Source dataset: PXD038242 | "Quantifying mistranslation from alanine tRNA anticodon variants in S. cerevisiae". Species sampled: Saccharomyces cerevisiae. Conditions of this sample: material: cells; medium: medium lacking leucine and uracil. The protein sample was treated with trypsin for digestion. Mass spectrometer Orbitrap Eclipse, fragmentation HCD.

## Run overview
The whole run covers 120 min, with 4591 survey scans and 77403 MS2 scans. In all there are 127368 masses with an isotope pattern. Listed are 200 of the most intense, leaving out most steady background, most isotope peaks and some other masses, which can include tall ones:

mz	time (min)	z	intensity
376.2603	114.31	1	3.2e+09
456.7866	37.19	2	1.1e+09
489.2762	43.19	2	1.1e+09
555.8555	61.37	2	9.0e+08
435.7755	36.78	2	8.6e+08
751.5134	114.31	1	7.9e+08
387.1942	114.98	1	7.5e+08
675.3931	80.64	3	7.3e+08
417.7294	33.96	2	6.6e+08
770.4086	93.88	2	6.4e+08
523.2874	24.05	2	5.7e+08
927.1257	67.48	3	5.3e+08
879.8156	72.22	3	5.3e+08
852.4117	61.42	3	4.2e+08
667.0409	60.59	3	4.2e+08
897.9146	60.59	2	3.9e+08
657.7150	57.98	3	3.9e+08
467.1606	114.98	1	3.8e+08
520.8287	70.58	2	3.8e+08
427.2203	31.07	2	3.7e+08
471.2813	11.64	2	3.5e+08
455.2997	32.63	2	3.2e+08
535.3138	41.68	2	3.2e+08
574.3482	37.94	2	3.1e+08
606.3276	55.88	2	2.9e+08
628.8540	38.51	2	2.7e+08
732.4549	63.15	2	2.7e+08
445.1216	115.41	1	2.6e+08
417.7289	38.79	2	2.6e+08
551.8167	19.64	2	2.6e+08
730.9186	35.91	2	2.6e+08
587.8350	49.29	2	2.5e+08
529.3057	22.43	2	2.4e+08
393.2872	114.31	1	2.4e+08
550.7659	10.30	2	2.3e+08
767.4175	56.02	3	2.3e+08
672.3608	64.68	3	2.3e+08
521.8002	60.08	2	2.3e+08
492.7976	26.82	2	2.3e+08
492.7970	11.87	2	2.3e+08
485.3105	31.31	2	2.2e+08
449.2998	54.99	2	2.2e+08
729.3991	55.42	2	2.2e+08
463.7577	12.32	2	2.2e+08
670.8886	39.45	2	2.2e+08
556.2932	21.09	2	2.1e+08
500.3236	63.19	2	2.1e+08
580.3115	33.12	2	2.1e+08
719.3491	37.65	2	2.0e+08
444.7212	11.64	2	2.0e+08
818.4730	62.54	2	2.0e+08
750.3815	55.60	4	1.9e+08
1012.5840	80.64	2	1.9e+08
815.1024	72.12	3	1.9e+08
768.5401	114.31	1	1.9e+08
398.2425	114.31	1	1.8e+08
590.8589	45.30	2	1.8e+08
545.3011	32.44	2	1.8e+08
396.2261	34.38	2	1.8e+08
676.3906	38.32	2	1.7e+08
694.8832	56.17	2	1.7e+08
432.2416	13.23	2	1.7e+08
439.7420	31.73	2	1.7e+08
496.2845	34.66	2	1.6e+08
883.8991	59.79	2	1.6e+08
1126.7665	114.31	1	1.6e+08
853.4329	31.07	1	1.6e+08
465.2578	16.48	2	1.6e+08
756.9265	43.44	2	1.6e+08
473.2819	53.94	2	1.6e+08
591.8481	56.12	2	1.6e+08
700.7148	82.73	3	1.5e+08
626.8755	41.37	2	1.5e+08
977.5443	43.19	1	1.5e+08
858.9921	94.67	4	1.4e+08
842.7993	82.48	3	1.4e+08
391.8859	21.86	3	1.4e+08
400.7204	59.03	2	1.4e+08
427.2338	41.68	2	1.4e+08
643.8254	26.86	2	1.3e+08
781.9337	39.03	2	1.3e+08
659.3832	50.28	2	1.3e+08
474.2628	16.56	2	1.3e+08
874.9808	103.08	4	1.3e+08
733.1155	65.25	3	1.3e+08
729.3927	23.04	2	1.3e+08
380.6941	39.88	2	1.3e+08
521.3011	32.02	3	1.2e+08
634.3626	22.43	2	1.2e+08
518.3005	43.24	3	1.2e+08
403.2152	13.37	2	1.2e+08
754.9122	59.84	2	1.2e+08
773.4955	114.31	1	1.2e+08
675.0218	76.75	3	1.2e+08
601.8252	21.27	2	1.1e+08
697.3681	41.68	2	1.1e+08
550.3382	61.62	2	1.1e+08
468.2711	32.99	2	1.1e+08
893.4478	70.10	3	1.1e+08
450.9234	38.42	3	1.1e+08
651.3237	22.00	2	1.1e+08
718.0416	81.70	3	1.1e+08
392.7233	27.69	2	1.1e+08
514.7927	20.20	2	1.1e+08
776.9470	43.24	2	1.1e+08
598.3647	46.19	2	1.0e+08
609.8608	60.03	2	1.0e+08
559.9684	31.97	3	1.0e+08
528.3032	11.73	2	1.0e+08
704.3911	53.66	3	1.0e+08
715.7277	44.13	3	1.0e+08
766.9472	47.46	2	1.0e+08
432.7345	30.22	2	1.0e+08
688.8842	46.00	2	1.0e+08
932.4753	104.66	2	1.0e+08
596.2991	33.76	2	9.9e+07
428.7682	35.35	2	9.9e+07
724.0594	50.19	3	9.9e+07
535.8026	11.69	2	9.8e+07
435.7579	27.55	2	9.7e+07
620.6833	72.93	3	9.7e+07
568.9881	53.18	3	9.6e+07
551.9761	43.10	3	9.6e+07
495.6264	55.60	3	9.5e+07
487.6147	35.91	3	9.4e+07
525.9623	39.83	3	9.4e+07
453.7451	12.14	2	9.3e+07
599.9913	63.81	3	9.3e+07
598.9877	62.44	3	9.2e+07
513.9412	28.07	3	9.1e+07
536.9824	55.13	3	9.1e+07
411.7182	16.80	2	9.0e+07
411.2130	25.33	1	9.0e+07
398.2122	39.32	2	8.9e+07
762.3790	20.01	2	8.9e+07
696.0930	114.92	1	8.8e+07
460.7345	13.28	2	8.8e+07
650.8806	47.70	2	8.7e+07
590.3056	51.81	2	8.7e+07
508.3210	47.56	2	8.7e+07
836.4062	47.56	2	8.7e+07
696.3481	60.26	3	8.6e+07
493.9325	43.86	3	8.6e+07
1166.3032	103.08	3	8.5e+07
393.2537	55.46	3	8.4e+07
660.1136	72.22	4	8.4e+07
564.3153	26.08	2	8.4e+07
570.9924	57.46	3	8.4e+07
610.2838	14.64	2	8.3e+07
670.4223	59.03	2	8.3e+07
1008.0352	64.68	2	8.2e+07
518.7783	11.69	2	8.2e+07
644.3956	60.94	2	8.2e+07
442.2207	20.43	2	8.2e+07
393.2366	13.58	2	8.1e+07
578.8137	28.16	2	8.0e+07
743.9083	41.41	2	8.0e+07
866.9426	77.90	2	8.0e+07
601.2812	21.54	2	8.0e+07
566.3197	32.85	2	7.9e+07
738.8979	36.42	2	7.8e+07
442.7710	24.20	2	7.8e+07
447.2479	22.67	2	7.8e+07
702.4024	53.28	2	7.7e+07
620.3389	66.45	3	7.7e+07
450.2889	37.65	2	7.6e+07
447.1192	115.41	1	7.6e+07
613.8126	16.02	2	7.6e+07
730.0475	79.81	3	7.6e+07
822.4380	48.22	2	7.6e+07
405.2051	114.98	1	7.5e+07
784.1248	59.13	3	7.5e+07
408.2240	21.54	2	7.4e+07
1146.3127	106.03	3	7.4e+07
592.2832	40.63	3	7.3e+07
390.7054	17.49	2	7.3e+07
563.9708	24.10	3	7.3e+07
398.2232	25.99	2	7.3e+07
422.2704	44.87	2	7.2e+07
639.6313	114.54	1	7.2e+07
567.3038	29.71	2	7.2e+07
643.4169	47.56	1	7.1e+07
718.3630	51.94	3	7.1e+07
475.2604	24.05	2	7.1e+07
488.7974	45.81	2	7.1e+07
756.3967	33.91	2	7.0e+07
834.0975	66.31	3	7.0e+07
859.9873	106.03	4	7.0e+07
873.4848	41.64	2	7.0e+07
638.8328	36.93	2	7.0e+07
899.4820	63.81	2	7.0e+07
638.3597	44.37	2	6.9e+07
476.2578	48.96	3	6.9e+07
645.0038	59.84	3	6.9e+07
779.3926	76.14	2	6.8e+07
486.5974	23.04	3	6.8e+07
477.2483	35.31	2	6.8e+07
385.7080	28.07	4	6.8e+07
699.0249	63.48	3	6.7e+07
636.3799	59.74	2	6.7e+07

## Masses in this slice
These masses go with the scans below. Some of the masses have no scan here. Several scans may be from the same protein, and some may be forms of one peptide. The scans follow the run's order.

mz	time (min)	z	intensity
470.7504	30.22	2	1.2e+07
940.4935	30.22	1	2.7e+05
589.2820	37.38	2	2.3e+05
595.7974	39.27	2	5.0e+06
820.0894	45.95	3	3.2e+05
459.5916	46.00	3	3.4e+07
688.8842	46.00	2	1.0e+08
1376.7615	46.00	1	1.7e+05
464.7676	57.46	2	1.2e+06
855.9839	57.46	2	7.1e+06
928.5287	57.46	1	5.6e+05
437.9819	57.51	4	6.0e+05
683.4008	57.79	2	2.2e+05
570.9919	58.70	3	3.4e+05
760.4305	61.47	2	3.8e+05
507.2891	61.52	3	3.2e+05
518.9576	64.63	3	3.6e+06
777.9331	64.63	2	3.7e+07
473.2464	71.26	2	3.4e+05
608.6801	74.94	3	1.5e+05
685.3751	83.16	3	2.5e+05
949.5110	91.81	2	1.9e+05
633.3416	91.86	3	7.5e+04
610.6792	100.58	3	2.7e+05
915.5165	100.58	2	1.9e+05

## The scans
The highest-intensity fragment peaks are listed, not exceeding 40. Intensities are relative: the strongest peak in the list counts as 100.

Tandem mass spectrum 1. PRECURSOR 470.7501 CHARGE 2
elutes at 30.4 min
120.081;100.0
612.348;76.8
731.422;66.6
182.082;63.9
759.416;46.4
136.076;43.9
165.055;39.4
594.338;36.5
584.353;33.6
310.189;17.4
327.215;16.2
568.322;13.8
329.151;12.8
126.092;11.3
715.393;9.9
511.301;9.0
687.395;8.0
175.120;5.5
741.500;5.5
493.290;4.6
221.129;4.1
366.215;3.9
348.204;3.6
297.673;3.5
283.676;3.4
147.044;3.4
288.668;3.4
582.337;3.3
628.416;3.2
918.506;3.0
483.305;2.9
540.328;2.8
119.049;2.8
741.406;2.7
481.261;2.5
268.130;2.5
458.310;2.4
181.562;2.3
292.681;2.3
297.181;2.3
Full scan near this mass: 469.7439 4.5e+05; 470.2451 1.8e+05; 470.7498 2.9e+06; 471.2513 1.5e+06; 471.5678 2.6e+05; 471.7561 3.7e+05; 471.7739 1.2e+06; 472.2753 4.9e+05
First choice: K(+42.01)RPSTFY 98%
From: Large ribosomal subunit protein eL20A (RPL20A, P0CX23)
Peak annotations: 182.08 [y1 +Y] | 329.15 [y2 +F] | 327.22 [b2 +K(+42.01)R] | 511.30 [b4 +PS] | 612.35 [b5 +T] | 759.42 [b6 +F] | 310.19 [b2-NH3] | 493.29 [b4-H2O] | 594.34 [b5-H2O] | 297.67 [b5-H2O++] | 741.41 [b6-H2O] | 483.31 [a4] | 584.35 [a5] | 731.42 [a6] | 120.08 [immonium F] | 126.09 [immonium K(ac)-NH3] | 136.08 [immonium Y]

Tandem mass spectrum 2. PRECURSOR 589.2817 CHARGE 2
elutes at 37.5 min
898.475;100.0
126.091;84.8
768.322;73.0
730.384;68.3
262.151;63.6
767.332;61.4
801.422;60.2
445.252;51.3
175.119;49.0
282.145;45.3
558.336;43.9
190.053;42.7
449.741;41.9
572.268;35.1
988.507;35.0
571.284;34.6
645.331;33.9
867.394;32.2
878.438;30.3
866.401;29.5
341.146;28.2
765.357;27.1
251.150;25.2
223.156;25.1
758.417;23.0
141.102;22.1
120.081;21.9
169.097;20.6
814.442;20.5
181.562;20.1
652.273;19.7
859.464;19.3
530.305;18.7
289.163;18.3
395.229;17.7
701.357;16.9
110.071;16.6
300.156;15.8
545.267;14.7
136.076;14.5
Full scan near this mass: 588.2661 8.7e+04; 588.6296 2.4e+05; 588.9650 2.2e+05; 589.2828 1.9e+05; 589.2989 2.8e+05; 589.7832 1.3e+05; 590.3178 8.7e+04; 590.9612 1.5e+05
First choice: (+42.01)-M(+15.99)ETIDIQNR 99%
From: Oxysterol-binding protein homolog 3 (OSH3, P38713)
Peak annotations: 175.12 [y1 +R] | 289.16 [y2 +N] | 530.31 [y4 +IQ] | 645.33 [y5 +D] | 758.42 [y6 +I] | 859.46 [y7 +T] | 988.51 [y8 +E] | 190.05 [b1 +(+42.01)-M(+15.99)]

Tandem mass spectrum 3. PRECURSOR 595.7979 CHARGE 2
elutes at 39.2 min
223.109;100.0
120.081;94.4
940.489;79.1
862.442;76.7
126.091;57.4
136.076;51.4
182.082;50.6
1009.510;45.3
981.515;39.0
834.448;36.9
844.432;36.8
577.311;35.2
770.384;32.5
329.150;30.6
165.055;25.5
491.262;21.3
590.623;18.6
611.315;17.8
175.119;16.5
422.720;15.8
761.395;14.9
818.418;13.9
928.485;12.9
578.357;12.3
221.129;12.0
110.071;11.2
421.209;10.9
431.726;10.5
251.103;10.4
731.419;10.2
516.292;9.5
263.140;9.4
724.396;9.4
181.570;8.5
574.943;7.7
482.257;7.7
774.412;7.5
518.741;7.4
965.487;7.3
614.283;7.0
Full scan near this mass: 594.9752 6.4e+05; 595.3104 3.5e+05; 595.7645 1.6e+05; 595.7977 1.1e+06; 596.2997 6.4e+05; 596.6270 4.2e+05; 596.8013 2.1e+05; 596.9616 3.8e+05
Compared with scan 1, this peptide measures about 250.10 Da heavier. The peaks in common include that scan's y1 and y2. Shifted by that mass: that scan's b2 to 577.31 (b4 here), b4 to 761.40 (b6 here), b5 to 862.44 (b7 here), b6 to 1009.51 (b8 here).
First choice: SYK(+42.01)RPSTFY 99%
From: Large ribosomal subunit protein eL20A (RPL20A, P0CX23)
Peak annotations: 182.08 [y1 +Y] | 329.15 [y2 +F] | 614.28 [y5 +PST] | 770.38 [y6 +R] | 940.49 [y7 +K(+42.01)] | 251.10 [b2 +SY] | 421.21 [b3 +K(+42.01)] | 577.31 [b4 +R] | 761.40 [b6 +PS] | 862.44 [b7 +T] | 431.73 [b7++] | 1009.51 [b8 +F] | 844.43 [b7-H2O] | 422.72 [b7-H2O++] | 223.11 [a2] | 834.45 [a7] | 981.52 [a8] | 120.08 [immonium F] | 126.09 [immonium K(ac)-NH3] | 136.08 [immonium Y]

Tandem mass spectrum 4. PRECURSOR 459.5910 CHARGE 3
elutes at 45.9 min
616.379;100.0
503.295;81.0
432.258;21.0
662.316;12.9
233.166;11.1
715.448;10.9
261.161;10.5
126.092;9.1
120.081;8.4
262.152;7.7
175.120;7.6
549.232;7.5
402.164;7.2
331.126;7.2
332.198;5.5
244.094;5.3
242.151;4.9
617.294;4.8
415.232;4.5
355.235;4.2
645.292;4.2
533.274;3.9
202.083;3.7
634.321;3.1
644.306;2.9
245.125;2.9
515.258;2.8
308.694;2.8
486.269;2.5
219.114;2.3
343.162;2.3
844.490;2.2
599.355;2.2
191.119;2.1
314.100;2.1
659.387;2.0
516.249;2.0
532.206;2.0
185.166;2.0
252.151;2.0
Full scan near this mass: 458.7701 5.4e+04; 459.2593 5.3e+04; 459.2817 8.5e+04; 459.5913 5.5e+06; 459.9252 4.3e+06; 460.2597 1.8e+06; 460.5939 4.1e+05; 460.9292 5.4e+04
First choice: IFASNEVIAK(+42.01)SR 99%
From: Large ribosomal subunit protein eL20A (RPL20A, P0CX23)
Peak annotations: 175.12 [y1 +R] | 262.15 [y2 +S] | 432.26 [y3 +K(+42.01)] | 503.30 [y4 +A] | 252.15 [y4++] | 616.38 [y5 +I] | 308.69 [y5++] | 715.45 [y6 +V] | 844.49 [y7 +E] | 261.16 [b2 +IF] | 332.20 [b3 +A] | 533.27 [b5 +SN] | 662.32 [b6 +E] | 245.13 [y2-NH3] | 415.23 [y3-NH3] | 486.27 [y4-NH3] | 599.36 [y5-NH3] | 515.26 [b5-H2O] | 516.25 [b5-NH3] | 644.31 [b6-H2O] | 645.29 [b6-NH3] | 233.17 [a2] | 634.32 [a6] | 191.12 [FA-CO internal] | 202.08 [SN internal] | 219.11 [FA internal] | 242.15 [AK(+42.01) internal] | 244.09 [NE internal] | 331.13 [SNE internal] | 343.16 [NEV internal] | 355.24 [IAK(+42.01) internal] | 402.16 [ASNE internal] | 120.08 [immonium F] | 126.09 [immonium K(ac)-NH3]

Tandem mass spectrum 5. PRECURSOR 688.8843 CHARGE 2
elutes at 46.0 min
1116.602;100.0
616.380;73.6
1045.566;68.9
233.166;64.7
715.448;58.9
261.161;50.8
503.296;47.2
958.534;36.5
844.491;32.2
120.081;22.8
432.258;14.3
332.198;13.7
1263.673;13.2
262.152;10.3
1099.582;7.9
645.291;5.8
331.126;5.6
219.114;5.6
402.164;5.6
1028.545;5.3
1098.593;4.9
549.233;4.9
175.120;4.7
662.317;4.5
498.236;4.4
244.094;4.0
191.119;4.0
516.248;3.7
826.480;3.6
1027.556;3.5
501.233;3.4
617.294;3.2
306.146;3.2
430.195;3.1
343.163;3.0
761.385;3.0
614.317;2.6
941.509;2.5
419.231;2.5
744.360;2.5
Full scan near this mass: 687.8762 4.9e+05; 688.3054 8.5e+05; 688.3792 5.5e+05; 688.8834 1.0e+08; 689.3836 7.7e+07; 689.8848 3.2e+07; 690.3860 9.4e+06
Same neutral mass as scan 4, in a different charge state and at about the same time. Recurring here: scan 4's b6, y1, y2, y3, y4, y5, y6 and y7.
First choice: IFASNEVIAK(+42.01)SR 99%
From: Large ribosomal subunit protein eL20A (RPL20A, P0CX23)
Peak annotations: 175.12 [y1 +R] | 262.15 [y2 +S] | 432.26 [y3 +K(+42.01)] | 503.30 [y4 +A] | 616.38 [y5 +I] | 715.45 [y6 +V] | 844.49 [y7 +E] | 958.53 [y8 +N] | 1045.57 [y9 +S] | 1116.60 [y10 +A] | 1263.67 [y11 +F] | 261.16 [b2 +IF] | 332.20 [b3 +A] | 419.23 [b4 +S] | 662.32 [b6 +NE] | 761.39 [b7 +V] | 826.48 [y7-H2O] | 941.51 [y8-NH3] | 1027.56 [y9-H2O] | 1028.55 [y9-NH3] | 1099.58 [y10-NH3] | 516.25 [b5-NH3] | 645.29 [b6-NH3] | 744.36 [b7-NH3] | 1098.59 [b10-NH3] | 233.17 [a2] | 191.12 [FA-CO internal] | 219.11 [FA internal] | 244.09 [NE internal] | 306.15 [FAS internal] | 331.13 [SNE internal] | 343.16 [NEV internal] | 402.16 [ASNE internal] | 430.20 [SNEV internal] | 120.08 [immonium F]

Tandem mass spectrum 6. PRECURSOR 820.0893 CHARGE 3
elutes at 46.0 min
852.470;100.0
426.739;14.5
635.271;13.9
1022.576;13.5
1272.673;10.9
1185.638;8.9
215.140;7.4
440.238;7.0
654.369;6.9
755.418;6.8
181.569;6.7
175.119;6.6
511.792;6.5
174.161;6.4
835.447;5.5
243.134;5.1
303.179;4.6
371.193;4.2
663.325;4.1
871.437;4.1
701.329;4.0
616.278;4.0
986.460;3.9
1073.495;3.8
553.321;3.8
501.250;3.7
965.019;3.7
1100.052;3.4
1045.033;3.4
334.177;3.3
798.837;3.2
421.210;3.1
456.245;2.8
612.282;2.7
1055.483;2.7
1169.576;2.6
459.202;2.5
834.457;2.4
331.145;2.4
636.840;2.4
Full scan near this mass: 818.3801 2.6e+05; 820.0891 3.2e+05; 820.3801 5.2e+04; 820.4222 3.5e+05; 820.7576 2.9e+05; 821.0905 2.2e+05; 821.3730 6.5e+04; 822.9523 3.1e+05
First choice: LEQC(+57.02)K(+42.01)K(+42.01)DSLSYK(+42.01)PTTLHQR 90%
From: Oxysterol-binding protein homolog 3 (OSH3, P38713)
Peak annotations: 175.12 [y1 +R] | 303.18 [y2 +Q] | 440.24 [y3 +H] | 553.32 [y4 +L] | 654.37 [y5 +T] | 755.42 [y6 +T] | 852.47 [y7 +P] | 426.74 [y7++] | 1022.58 [y8 +K(+42.01)] | 511.79 [y8++] | 1185.64 [y9 +Y] | 1272.67 [y10 +S] | 636.84 [y10++] | 243.13 [b2 +LE] | 371.19 [b3 +Q] | 701.33 [b5 +C(+57.02)K(+42.01)] | 871.44 [b6 +K(+42.01)] | 986.46 [b7 +D] | 1073.50 [b8 +S] | 834.46 [y7-H2O] | 835.45 [y7-NH3] | 1100.05 [y17-NH3++] | 1055.48 [b8-H2O] | 215.14 [a2] | 331.15 [C(+57.02)K(+42.01) internal] | 334.18 [YK(+42.01) internal] | 421.21 [SYK(+42.01) internal] | 456.25 [K(+42.01)K(+42.01)D internal] | 459.20 [QC(+57.02)K(+42.01) internal] | 501.25 [C(+57.02)K(+42.01)K(+42.01) internal] | 616.28 [C(+57.02)K(+42.01)K(+42.01)D internal]

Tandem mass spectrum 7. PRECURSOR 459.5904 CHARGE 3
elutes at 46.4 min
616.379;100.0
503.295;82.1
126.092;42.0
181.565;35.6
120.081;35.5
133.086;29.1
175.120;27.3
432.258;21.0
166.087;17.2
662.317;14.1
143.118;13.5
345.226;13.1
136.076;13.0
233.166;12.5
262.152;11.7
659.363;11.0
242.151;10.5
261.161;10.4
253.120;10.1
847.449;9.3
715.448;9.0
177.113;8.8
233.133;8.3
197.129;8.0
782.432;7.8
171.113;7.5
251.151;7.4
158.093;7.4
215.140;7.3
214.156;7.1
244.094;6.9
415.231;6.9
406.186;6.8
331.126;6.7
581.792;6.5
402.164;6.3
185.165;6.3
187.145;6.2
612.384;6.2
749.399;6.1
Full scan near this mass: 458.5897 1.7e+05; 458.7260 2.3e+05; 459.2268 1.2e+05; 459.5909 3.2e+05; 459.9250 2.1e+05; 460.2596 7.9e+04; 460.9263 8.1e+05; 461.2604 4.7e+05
The same precursor as scan 4. Shared peaks include that scan's b2, b6, y1, y2, y3, y4, y5 and y6.
First choice: IFASNEVIAK(+42.01)SR 99%
From: Large ribosomal subunit protein eL20A (RPL20A, P0CX23)
Peak annotations: 175.12 [y1 +R] | 262.15 [y2 +S] | 432.26 [y3 +K(+42.01)] | 503.30 [y4 +A] | 616.38 [y5 +I] | 715.45 [y6 +V] | 261.16 [b2 +IF] | 662.32 [b6] | 158.09 [y1-NH3] | 415.23 [y3-NH3] | 233.17 [a2] | 214.16 [AK(+42.01)-CO internal] | 242.15 [AK(+42.01) internal] | 244.09 [NE internal] | 331.13 [SNE internal] | 402.16 [ASNE internal] | 120.08 [immonium F] | 126.09 [immonium K(ac)-NH3] | 143.12 [immonium K(ac)]

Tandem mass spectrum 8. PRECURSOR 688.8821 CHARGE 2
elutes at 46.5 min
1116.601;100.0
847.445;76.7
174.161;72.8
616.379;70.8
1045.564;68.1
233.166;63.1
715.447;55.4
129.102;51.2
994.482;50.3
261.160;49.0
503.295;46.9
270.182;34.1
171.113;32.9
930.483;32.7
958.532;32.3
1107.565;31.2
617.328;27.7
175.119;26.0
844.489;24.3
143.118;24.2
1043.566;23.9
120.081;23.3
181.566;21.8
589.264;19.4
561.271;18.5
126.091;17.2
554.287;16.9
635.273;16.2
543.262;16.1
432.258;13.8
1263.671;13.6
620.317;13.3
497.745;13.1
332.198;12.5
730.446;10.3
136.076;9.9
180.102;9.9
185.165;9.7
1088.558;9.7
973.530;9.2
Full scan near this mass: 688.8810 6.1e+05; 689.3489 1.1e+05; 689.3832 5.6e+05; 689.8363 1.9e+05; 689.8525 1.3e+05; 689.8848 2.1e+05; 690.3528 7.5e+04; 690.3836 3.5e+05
The same neutral mass as scan 7, at another charge and at about the same time. Shared peaks include scan 7's b2, y1, y3, y4, y5 and y6.
First choice: IFASNEVIAK(+42.01)SR 99%
From: Large ribosomal subunit protein eL20A (RPL20A, P0CX23)
Peak annotations: 175.12 [y1 +R] | 432.26 [y3 +K(+42.01)S] | 503.30 [y4 +A] | 616.38 [y5 +I] | 715.45 [y6 +V] | 844.49 [y7 +E] | 958.53 [y8 +N] | 1045.56 [y9 +S] | 1116.60 [y10 +A] | 1263.67 [y11 +F] | 261.16 [b2 +IF] | 332.20 [b3 +A] | 233.17 [a2] | 120.08 [immonium F] | 126.09 [immonium K(ac)-NH3] | 143.12 [immonium K(ac)]

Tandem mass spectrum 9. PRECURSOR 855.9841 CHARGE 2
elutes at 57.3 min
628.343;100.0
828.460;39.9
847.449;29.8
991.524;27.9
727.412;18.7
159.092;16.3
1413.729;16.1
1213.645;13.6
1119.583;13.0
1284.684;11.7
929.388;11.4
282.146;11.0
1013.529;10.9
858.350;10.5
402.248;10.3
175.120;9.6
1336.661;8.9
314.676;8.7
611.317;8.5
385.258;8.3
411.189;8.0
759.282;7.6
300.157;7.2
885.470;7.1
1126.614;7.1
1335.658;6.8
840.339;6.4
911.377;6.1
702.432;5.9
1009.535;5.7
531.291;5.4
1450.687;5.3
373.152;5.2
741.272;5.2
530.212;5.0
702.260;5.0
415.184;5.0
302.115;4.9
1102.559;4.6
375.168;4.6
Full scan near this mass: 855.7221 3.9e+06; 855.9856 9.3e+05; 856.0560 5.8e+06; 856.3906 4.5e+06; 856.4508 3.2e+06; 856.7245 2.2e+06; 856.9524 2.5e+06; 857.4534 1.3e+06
First choice: RLPTESVPEPK(+42.01)LFR 60%
From: Large ribosomal subunit protein eL20A (RPL20A, P0CX23), if the peptide is right
Peak annotations: 175.12 [y1 +R] | 702.43 [y5] | 1009.54 [b9] | 991.52 [b9-H2O]

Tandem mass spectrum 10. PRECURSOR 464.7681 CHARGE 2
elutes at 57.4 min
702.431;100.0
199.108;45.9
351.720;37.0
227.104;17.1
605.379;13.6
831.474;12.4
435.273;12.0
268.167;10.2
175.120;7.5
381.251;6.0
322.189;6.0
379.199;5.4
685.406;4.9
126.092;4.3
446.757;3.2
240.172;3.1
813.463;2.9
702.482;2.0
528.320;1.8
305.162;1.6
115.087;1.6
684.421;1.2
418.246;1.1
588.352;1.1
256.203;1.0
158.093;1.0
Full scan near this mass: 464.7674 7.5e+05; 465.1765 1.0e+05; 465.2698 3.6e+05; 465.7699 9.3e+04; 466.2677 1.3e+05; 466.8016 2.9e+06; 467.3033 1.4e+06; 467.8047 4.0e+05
First choice: PEPK(+42.01)LFR 99%
From: Large ribosomal subunit protein eL20A (RPL20A, P0CX23)
Peak annotations: 175.12 [y1 +R] | 322.19 [y2 +F] | 435.27 [y3 +L] | 605.38 [y4 +K(+42.01)] | 702.43 [y5 +P] | 351.72 [y5++] | 831.47 [y6 +E] | 227.10 [b2 +PE] | 158.09 [y1-NH3] | 305.16 [y2-NH3] | 418.25 [y3-NH3] | 588.35 [y4-NH3] | 685.41 [y5-NH3] | 813.46 [y6-H2O] | 199.11 [a2] | 240.17 [PK(+42.01)-CO internal] | 268.17 [PK(+42.01) internal] | 381.25 [PK(+42.01)L internal] | 528.32 [PK(+42.01)LF internal] | 126.09 [immonium K(ac)-NH3]

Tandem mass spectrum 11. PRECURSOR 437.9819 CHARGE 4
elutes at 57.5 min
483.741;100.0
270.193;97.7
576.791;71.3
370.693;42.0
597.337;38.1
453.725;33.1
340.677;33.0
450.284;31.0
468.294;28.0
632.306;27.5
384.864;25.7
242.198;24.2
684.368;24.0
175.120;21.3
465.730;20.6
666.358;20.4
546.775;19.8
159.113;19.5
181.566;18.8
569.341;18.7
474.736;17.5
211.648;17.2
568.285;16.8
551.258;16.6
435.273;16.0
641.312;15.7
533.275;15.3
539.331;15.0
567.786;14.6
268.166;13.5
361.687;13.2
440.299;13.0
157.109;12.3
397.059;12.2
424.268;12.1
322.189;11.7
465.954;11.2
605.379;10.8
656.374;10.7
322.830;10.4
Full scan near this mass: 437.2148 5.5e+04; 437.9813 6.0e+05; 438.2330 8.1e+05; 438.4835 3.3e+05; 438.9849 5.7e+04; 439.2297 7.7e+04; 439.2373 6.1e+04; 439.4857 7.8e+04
First choice: no peptide assigned

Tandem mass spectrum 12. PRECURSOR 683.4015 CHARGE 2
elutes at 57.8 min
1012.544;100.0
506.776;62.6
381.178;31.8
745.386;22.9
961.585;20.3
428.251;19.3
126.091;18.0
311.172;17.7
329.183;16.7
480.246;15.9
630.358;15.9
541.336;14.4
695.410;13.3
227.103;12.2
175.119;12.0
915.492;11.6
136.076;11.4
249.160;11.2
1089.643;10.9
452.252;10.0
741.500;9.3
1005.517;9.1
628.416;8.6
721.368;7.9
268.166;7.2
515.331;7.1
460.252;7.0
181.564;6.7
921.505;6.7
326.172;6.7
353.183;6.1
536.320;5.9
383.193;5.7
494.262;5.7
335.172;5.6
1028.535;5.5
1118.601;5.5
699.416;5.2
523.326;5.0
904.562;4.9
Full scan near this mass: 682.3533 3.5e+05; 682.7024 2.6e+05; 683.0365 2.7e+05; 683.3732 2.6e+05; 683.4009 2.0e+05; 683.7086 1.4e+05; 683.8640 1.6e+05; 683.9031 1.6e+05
First choice: YLQGYLLK(+42.01)K(+42.01)R 90%
From: Oxysterol-binding protein homolog 3 (OSH3, P38713)
Peak annotations: 175.12 [y1 +R] | 515.33 [y3 +K(+42.01)K(+42.01)] | 628.42 [y4 +L] | 741.50 [y5 +L] | 904.56 [y6 +Y] | 961.59 [y7 +G] | 1089.64 [y8 +Q] | 249.16 [a2] | 126.09 [immonium K(ac)-NH3] | 136.08 [immonium Y]

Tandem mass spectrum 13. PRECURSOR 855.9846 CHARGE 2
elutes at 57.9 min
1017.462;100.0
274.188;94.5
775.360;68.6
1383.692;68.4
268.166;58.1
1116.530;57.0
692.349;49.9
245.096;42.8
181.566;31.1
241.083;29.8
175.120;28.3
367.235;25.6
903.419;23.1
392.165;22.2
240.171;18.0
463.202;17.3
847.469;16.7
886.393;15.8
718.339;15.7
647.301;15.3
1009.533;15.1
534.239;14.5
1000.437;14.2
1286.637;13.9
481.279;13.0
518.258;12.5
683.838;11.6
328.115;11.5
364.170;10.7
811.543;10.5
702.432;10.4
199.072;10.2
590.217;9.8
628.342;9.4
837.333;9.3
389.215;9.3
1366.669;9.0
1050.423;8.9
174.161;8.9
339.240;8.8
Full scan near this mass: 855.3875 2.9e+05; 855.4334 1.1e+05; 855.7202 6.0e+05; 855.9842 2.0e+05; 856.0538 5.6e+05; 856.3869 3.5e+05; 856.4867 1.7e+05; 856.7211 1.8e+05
Relative to scan 10, the neutral mass is about 782.43 Da heavier. The two peak together, so the shorter may have broken off the longer in the ion source. The peaks in common include that scan's y1 and y5. Shifted by that mass: scan 10's b2 to 1009.53 (b9 here).
First choice: RLPTESVPEPK(+42.01)LFR 60%
From: Large ribosomal subunit protein eL20A (RPL20A, P0CX23), if the peptide is right
Peak annotations: 175.12 [y1 +R] | 702.43 [y5] | 1009.53 [b9] | 847.47 [parent-NH3++]

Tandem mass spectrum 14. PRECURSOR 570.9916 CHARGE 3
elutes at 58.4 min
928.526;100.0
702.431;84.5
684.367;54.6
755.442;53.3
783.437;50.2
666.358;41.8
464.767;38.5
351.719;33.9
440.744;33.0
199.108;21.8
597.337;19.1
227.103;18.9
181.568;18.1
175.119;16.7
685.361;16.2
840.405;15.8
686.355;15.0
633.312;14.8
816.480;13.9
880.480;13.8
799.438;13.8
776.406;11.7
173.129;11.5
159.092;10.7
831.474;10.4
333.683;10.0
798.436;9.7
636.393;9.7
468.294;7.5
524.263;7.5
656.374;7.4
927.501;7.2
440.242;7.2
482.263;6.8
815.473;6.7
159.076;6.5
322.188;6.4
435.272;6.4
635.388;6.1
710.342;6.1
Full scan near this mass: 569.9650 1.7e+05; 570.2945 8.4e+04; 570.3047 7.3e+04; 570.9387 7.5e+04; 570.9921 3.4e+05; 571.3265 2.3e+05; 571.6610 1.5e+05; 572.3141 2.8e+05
Compared with scan 10, the neutral mass is about 782.43 Da heavier. Recurring here: that scan's y1, y2, y3, y5, y5++ and y6.
First choice: RLPTESVPEPK(+42.01)LFR 99%
From: Large ribosomal subunit protein eL20A (RPL20A, P0CX23)
Peak annotations: 175.12 [y1 +R] | 322.19 [y2 +F] | 435.27 [y3 +L] | 702.43 [y5 +PK(+42.01)] | 351.72 [y5++] | 831.47 [y6 +E] | 928.53 [y7 +P] | 464.77 [y7++] | 468.29 [b4] | 597.34 [b5 +E] | 684.37 [b6 +S] | 783.44 [b7 +V] | 440.74 [b8++ +P] | 666.36 [b6-H2O] | 333.68 [b6-H2O++] | 656.37 [a6] | 755.44 [a7] | 199.11 [PT internal] | 227.10 [PE internal]

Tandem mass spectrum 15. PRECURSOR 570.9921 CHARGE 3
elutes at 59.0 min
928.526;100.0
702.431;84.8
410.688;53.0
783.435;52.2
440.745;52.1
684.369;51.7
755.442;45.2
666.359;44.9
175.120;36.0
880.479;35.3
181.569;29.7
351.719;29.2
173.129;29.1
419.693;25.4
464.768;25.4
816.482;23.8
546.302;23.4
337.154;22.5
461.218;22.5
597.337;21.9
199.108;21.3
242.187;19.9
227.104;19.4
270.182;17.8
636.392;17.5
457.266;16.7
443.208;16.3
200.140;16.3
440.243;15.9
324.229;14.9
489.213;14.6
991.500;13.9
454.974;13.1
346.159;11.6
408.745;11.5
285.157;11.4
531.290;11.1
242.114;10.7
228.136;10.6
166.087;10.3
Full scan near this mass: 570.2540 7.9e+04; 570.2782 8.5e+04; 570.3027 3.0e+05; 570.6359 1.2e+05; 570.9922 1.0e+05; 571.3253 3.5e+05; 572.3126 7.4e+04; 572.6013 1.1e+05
The same precursor as scan 14. The peaks in common include scan 14's b6, b7, b8++, y1, y5, y5++, y7 and y7++.
First choice: RLPTESVPEPK(+42.01)LFR 90%
From: Large ribosomal subunit protein eL20A (RPL20A, P0CX23)
Peak annotations: 175.12 [y1 +R] | 702.43 [y5] | 351.72 [y5++] | 928.53 [y7 +PE] | 464.77 [y7++] | 597.34 [b5] | 684.37 [b6 +S] | 783.44 [b7 +V] | 440.75 [b8++ +P] | 666.36 [b6-H2O] | 755.44 [a7] | 199.11 [PT internal] | 227.10 [PE internal]

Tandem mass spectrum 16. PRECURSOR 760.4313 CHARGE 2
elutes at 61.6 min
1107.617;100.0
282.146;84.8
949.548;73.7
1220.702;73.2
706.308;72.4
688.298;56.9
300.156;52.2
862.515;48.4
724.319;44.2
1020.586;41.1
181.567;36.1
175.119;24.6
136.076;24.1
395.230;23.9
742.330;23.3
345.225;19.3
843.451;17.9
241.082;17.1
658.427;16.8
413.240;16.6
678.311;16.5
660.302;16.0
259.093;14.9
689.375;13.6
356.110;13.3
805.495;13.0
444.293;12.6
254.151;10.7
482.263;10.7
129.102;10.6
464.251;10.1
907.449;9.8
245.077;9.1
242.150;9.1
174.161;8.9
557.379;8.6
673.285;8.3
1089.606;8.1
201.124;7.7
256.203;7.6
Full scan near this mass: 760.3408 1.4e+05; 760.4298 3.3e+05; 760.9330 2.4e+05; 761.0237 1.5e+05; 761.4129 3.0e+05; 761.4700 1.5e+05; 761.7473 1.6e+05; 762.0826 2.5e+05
First choice: EK(+42.01)LSASGFTLVK(+42.01)R 90%
From: Oxysterol-binding protein homolog 3 (OSH3, P38713)
Peak annotations: 175.12 [y1 +R] | 345.23 [y2 +K(+42.01)] | 444.29 [y3 +V] | 557.38 [y4 +L] | 658.43 [y5 +T] | 805.50 [y6 +F] | 862.52 [y7 +G] | 949.55 [y8 +S] | 1020.59 [y9 +A] | 1107.62 [y10 +S] | 1220.70 [y11 +L] | 300.16 [b2 +EK(+42.01)] | 413.24 [b3 +L] | 1089.61 [y10-H2O] | 282.15 [b2-H2O] | 395.23 [b3-H2O] | 482.26 [b4-H2O] | 201.12 [LS internal]

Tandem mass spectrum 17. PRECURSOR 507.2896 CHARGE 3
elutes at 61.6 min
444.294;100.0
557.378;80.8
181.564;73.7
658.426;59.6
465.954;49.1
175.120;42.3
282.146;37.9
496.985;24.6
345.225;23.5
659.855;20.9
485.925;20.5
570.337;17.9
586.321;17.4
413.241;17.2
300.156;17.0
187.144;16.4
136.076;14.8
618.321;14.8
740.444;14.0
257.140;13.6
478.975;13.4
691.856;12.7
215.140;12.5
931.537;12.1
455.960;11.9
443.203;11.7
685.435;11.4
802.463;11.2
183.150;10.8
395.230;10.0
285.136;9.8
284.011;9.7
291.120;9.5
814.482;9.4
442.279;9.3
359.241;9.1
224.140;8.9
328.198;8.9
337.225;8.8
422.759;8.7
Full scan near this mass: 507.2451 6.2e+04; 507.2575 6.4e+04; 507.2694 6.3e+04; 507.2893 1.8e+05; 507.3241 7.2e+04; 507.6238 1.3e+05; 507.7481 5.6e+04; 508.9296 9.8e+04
Same neutral mass as scan 16, in a different charge state and at about the same time. Recurring here: that scan's b2, b3, y1, y2, y3, y4 and y5.
First choice: EK(+42.01)LSASGFTLVK(+42.01)R 90%
From: Oxysterol-binding protein homolog 3 (OSH3, P38713)
Peak annotations: 175.12 [y1 +R] | 345.23 [y2 +K(+42.01)] | 444.29 [y3 +V] | 557.38 [y4 +L] | 658.43 [y5 +T] | 300.16 [b2 +EK(+42.01)] | 413.24 [b3 +L] | 328.20 [y2-NH3] | 422.76 [y7-H2O++] | 931.54 [y8-H2O] | 282.15 [b2-H2O] | 395.23 [b3-H2O] | 187.14 [TL-CO internal] | 215.14 [TL internal]

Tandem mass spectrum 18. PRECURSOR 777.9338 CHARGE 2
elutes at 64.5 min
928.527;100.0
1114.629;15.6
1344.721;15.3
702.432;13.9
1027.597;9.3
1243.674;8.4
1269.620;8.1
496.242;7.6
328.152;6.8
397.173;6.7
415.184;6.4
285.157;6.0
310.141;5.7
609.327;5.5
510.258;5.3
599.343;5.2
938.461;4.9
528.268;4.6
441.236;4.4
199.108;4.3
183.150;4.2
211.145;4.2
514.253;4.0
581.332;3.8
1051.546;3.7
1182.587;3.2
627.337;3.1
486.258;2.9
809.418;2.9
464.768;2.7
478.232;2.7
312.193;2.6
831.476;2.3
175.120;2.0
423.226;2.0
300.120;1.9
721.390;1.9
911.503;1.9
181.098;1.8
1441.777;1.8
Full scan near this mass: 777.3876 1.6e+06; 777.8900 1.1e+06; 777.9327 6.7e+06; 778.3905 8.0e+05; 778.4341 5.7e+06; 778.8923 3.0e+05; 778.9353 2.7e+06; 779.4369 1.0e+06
Compared with scan 14, the neutral mass is about 156.10 Da lighter. Shared peaks include scan 14's y1, y5, y6, y7 and y7++. Shifted by that mass: scan 14's b4 to 312.19 (b3 here), b5 to 441.24 (b4 here), b6 to 528.27 (b5 here), b7 to 627.34 (b6 here).
First choice: LPTESVPEPK(+42.01)LFR 99%
From: Large ribosomal subunit protein eL20A (RPL20A, P0CX23)
Peak annotations: 175.12 [y1 +R] | 702.43 [y5] | 831.48 [y6 +E] | 928.53 [y7 +P] | 464.77 [y7++] | 1027.60 [y8 +V] | 1114.63 [y9 +S] | 1243.67 [y10 +E] | 1344.72 [y11 +T] | 1441.78 [y12 +P] | 721.39 [y12++] | 211.15 [b2 +LP] | 312.19 [b3 +T] | 441.24 [b4 +E] | 528.27 [b5 +S] | 627.34 [b6 +V] | 911.50 [y7-NH3] | 423.23 [b4-H2O] | 510.26 [b5-H2O] | 609.33 [b6-H2O] | 183.15 [a2] | 599.34 [a6] | 181.10 [PT-H2O internal] | 199.11 [PT internal] | 310.14 [PTE-H2O internal] | 328.15 [PTE internal] | 415.18 [PTES internal] | 514.25 [PTESV internal]

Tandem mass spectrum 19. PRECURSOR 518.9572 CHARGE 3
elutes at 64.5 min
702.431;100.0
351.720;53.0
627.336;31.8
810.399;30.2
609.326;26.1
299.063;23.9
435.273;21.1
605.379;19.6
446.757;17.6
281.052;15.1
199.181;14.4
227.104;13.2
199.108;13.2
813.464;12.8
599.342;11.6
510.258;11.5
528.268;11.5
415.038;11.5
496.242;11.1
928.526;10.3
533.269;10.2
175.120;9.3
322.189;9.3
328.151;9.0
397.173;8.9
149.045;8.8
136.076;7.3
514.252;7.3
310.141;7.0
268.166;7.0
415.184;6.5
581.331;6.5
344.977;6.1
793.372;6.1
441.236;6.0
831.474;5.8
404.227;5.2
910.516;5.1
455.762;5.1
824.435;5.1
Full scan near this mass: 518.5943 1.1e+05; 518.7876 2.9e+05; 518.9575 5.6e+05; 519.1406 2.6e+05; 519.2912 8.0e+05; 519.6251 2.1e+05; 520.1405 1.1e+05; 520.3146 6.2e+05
Same neutral mass as scan 18, in a different charge state and at about the same time. Recurring here: scan 18's b4, b5, b6, y1, y5, y6 and y7.
First choice: LPTESVPEPK(+42.01)LFR 99%
From: Large ribosomal subunit protein eL20A (RPL20A, P0CX23)
Peak annotations: 175.12 [y1 +R] | 322.19 [y2 +F] | 435.27 [y3 +L] | 605.38 [y4 +K(+42.01)] | 702.43 [y5 +P] | 351.72 [y5++] | 831.47 [y6 +E] | 928.53 [y7 +P] | 441.24 [b4] | 528.27 [b5 +S] | 627.34 [b6 +V] | 813.46 [y6-H2O] | 910.52 [y7-H2O] | 455.76 [y7-H2O++] | 510.26 [b5-H2O] | 609.33 [b6-H2O] | 599.34 [a6] | 199.11 [PT internal] | 227.10 [PE internal] | 268.17 [PK(+42.01) internal] | 310.14 [PTE-H2O internal] | 328.15 [PTE internal] | 415.18 [PTES internal] | 514.25 [PTESV internal]

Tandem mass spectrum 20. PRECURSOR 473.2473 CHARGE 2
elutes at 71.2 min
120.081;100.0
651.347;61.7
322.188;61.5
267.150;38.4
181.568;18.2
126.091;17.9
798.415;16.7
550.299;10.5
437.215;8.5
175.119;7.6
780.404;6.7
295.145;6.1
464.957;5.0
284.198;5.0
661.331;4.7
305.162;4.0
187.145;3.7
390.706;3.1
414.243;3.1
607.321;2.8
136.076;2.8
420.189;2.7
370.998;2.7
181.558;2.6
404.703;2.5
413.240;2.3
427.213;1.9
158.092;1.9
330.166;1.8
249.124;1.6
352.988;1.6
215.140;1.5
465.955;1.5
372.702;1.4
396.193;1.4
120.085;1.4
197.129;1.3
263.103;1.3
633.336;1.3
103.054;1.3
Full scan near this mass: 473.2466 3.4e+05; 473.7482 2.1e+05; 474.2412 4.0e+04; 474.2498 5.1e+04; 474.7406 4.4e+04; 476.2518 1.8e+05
First choice: FFTLDFR 99%
From: Oxysterol-binding protein homolog 3 (OSH3, P38713)
Peak annotations: 175.12 [y1 +R] | 322.19 [y2 +F] | 437.22 [y3 +D] | 550.30 [y4 +L] | 651.35 [y5 +T] | 798.42 [y6 +F] | 295.15 [b2 +FF] | 396.19 [b3 +T] | 158.09 [y1-NH3] | 305.16 [y2-NH3] | 420.19 [y3-NH3] | 633.34 [y5-H2O] | 780.40 [y6-H2O] | 390.71 [y6-H2O++] | 267.15 [a2] | 187.15 [TL-CO internal] | 197.13 [TL-H2O internal] | 215.14 [TL internal] | 249.12 [FT internal] | 263.10 [DF internal] | 330.17 [TLD internal] | 120.08 [immonium F]

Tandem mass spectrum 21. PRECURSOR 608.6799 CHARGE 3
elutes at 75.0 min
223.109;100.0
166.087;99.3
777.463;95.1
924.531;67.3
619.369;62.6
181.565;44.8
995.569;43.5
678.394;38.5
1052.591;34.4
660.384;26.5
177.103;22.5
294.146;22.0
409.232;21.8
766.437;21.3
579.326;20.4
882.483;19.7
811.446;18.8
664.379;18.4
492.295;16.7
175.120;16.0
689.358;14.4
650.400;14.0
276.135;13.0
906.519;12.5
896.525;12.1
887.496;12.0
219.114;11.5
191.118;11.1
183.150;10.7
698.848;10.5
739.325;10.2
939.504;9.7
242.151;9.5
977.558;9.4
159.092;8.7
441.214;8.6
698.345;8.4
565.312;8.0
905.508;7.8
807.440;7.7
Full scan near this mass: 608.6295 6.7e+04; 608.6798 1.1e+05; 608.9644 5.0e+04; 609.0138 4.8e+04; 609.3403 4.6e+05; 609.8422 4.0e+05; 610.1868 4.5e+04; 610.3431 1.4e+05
First choice: QFLTK(+42.01)DLK(+42.01)FPLPHR 35%
From: Large ribosomal subunit protein eL20A (RPL20A, P0CX23), if the peptide is right
Peak annotations: 175.12 [y1 +R] | 409.23 [y3 +PH] | 619.37 [y5 +PL] | 766.44 [y6 +F] | 276.14 [b2 +QF]

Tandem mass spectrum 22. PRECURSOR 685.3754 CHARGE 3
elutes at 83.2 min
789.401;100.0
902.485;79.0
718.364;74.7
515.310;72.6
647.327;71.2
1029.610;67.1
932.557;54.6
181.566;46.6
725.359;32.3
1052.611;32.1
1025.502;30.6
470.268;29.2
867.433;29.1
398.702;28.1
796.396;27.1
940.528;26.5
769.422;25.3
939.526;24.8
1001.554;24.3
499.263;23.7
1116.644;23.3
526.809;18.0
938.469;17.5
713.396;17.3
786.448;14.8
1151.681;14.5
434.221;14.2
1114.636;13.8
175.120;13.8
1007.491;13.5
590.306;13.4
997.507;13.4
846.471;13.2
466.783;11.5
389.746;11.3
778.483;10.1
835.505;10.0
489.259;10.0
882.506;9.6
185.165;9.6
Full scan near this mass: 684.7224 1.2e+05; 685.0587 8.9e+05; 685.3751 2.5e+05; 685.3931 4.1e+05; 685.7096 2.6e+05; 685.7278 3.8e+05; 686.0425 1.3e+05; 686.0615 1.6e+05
First choice: RNDIPEAAASPPSLLSFLR 99%
From: Oxysterol-binding protein homolog 3 (OSH3, P38713)
Peak annotations: 175.12 [y1 +R] | 835.51 [y7] | 932.56 [y8 +P] | 466.78 [y8++] | 1029.61 [y9 +P] | 515.31 [y9++] | 1116.64 [y10 +S] | 499.26 [b4] | 725.36 [b6 +PE] | 796.40 [b7 +A] | 398.70 [b7++] | 867.43 [b8 +A] | 434.22 [b8++] | 938.47 [b9 +A] | 1025.50 [b10 +S] | 769.42 [y15-H2O++] | 1007.49 [b10-H2O] | 997.51 [a10]

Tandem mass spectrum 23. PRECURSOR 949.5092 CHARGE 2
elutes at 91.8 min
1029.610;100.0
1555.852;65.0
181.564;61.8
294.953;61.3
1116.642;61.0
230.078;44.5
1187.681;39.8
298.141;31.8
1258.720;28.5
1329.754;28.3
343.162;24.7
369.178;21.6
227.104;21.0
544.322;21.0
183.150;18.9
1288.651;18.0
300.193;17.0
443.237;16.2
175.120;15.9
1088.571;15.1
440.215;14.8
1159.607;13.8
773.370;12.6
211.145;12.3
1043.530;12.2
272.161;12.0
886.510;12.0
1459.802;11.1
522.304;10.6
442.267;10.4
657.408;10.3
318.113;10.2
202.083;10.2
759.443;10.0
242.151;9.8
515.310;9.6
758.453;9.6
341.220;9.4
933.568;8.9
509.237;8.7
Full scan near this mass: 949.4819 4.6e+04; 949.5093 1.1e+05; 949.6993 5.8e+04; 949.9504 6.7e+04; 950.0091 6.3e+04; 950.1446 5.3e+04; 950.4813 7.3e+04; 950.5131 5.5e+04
Against scan 22, the neutral mass is about 156.10 Da lighter. Recurring here: scan 22's y1, y9, y9++ and y10. Shifted by that mass: that scan's b4 to 343.16 (b3 here).
First choice: NDIPEAAASPPSLLSFLR 99%
From: Oxysterol-binding protein homolog 3 (OSH3, P38713)
Peak annotations: 175.12 [y1 +R] | 522.30 [y4 +SFL] | 1029.61 [y9] | 515.31 [y9++] | 1116.64 [y10 +S] | 1187.68 [y11 +A] | 1258.72 [y12 +A] | 1329.75 [y13 +A] | 1555.85 [y15 +PE] | 230.08 [b2 +ND] | 343.16 [b3 +I] | 440.22 [b4 +P] | 202.08 [a2] | 183.15 [IP-CO internal] | 211.15 [IP internal] | 227.10 [PE internal] | 298.14 [PEA internal] | 369.18 [PEAA internal]

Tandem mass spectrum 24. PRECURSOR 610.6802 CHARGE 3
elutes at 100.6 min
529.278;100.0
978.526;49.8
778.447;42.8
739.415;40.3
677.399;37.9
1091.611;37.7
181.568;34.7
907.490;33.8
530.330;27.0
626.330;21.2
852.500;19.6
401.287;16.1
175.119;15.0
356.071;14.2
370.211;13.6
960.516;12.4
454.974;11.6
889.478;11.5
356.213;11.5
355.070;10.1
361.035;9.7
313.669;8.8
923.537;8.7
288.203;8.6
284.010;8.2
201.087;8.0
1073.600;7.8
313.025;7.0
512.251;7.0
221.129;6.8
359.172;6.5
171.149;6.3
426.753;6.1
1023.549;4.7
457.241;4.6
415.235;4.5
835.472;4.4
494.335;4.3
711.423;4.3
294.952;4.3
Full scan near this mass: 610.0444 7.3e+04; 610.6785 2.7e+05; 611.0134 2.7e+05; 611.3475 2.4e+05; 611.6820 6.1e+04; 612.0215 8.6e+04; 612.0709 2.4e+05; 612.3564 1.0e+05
First choice: (+42.01)-KPFNPLLAETFELIR 55%; else K(+42.01)PFNPLLAETFELIR 45%
From: Oxysterol-binding protein homolog 3 (OSH3, P38713)
Peak annotations, taking the likeliest candidate: 175.12 [y1 +R] | 288.20 [y2 +I] | 401.29 [y3 +L] | 530.33 [y4 +E] | 677.40 [y5 +F] | 778.45 [y6 +T] | 907.49 [y7 +E] | 978.53 [y8 +A] | 1091.61 [y9 +L] | 415.24 [b3 +(+42.01)-KPF] | 529.28 [b4 +N] | 626.33 [b5 +P] | 313.67 [b5++] | 739.42 [b6 +L] | 370.21 [b6++] | 852.50 [b7 +L] | 426.75 [b7++] | 923.54 [b8 +A] | 889.48 [y7-H2O] | 960.52 [y8-H2O] | 1073.60 [y9-H2O] | 512.25 [b4-NH3] | 835.47 [b7-NH3] | 711.42 [a6] | 201.09 [AE internal] | 359.17 [PFN internal]

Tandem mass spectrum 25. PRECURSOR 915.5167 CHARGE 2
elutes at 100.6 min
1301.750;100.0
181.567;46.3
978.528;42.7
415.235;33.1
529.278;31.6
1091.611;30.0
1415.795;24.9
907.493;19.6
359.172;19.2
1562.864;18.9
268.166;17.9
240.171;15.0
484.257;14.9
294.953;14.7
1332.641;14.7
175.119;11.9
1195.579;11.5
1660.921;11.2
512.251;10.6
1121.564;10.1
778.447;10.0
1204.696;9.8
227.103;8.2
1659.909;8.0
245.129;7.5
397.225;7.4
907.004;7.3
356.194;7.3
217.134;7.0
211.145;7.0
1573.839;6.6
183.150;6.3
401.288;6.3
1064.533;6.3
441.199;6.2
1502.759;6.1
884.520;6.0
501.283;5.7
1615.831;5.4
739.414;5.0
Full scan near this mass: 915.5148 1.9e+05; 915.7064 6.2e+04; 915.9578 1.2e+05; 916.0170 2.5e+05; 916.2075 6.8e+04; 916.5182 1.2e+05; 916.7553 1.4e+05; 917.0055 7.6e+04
First choice: K(+42.01)PFNPLLAETFELIR 99%
From: Oxysterol-binding protein homolog 3 (OSH3, P38713)
Peak annotations: 175.12 [y1 +R] | 401.29 [y3 +LI] | 778.45 [y6 +TFE] | 907.49 [y7 +E] | 978.53 [y8 +A] | 1091.61 [y9 +L] | 1204.70 [y10 +L] | 1301.75 [y11 +P] | 1415.80 [y12 +N] | 1562.86 [y13 +F] | 1659.91 [y14 +P] | 268.17 [b2 +K(+42.01)P] | 415.24 [b3 +F] | 529.28 [b4 +N] | 739.41 [b6 +PL] | 397.23 [b3-H2O] | 512.25 [b4-NH3] | 240.17 [a2] | 501.28 [a4] | 907.00 [parent-NH3++] | 183.15 [PL-CO internal] | 211.15 [PL internal] | 217.13 [PF-CO internal] | 245.13 [PF internal] | 359.17 [PFN internal] | 1660.92 [y14 M+1]

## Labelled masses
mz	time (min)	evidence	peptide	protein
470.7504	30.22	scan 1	K(+42.01)RPSTFY	RPL20A
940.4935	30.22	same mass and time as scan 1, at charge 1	K(+42.01)RPSTFY	RPL20A
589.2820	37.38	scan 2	(+42.01)-M(+15.99)ETIDIQNR	OSH3
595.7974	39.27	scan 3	SYK(+42.01)RPSTFY	RPL20A
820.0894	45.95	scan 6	LEQC(+57.02)K(+42.01)K(+42.01)DSLSYK(+42.01)PTTLHQR	OSH3
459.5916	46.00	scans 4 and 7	IFASNEVIAK(+42.01)SR	RPL20A
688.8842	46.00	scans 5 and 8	IFASNEVIAK(+42.01)SR	RPL20A
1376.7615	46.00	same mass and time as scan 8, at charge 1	IFASNEVIAK(+42.01)SR	RPL20A
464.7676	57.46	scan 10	PEPK(+42.01)LFR	RPL20A
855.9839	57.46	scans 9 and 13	RLPTESVPEPK(+42.01)LFR (uncertain)	RPL20A, if the peptide is right
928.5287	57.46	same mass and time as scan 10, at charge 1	PEPK(+42.01)LFR	RPL20A
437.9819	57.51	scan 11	not assigned	-
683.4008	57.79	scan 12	YLQGYLLK(+42.01)K(+42.01)R	OSH3
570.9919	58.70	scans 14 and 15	RLPTESVPEPK(+42.01)LFR	RPL20A
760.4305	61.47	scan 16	EK(+42.01)LSASGFTLVK(+42.01)R	OSH3
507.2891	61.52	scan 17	EK(+42.01)LSASGFTLVK(+42.01)R	OSH3
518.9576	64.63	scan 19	LPTESVPEPK(+42.01)LFR	RPL20A
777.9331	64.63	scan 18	LPTESVPEPK(+42.01)LFR	RPL20A
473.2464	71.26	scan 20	FFTLDFR	OSH3
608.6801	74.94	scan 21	QFLTK(+42.01)DLK(+42.01)FPLPHR (only a guess)	RPL20A, if the peptide is right
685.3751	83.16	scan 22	RNDIPEAAASPPSLLSFLR	OSH3
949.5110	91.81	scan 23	NDIPEAAASPPSLLSFLR	OSH3
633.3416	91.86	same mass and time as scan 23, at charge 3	NDIPEAAASPPSLLSFLR	OSH3
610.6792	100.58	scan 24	(+42.01)-KPFNPLLAETFELIR (site uncertain)	OSH3
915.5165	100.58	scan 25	K(+42.01)PFNPLLAETFELIR	OSH3

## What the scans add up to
- Scans 1, 3, 4, 5, 7, 8, 10, 14, 15, 18 and 19: 6 peptides of Large ribosomal subunit protein eL20A (RPL20A, P0CX23). These scans cover residues 13-26, 29-40 and 164-172 of its 172 residues. Scans 9, 13 and 21 may belong here too.
- Scans 2, 6, 12, 16, 17, 20, 22, 23, 24 and 25: 8 peptides of Oxysterol-binding protein homolog 3 (OSH3, P38713). These scans cover residues 1-9, 126-138, 223-232, 243-249, 397-415, 630-648 and 717-731 of its 996 residues.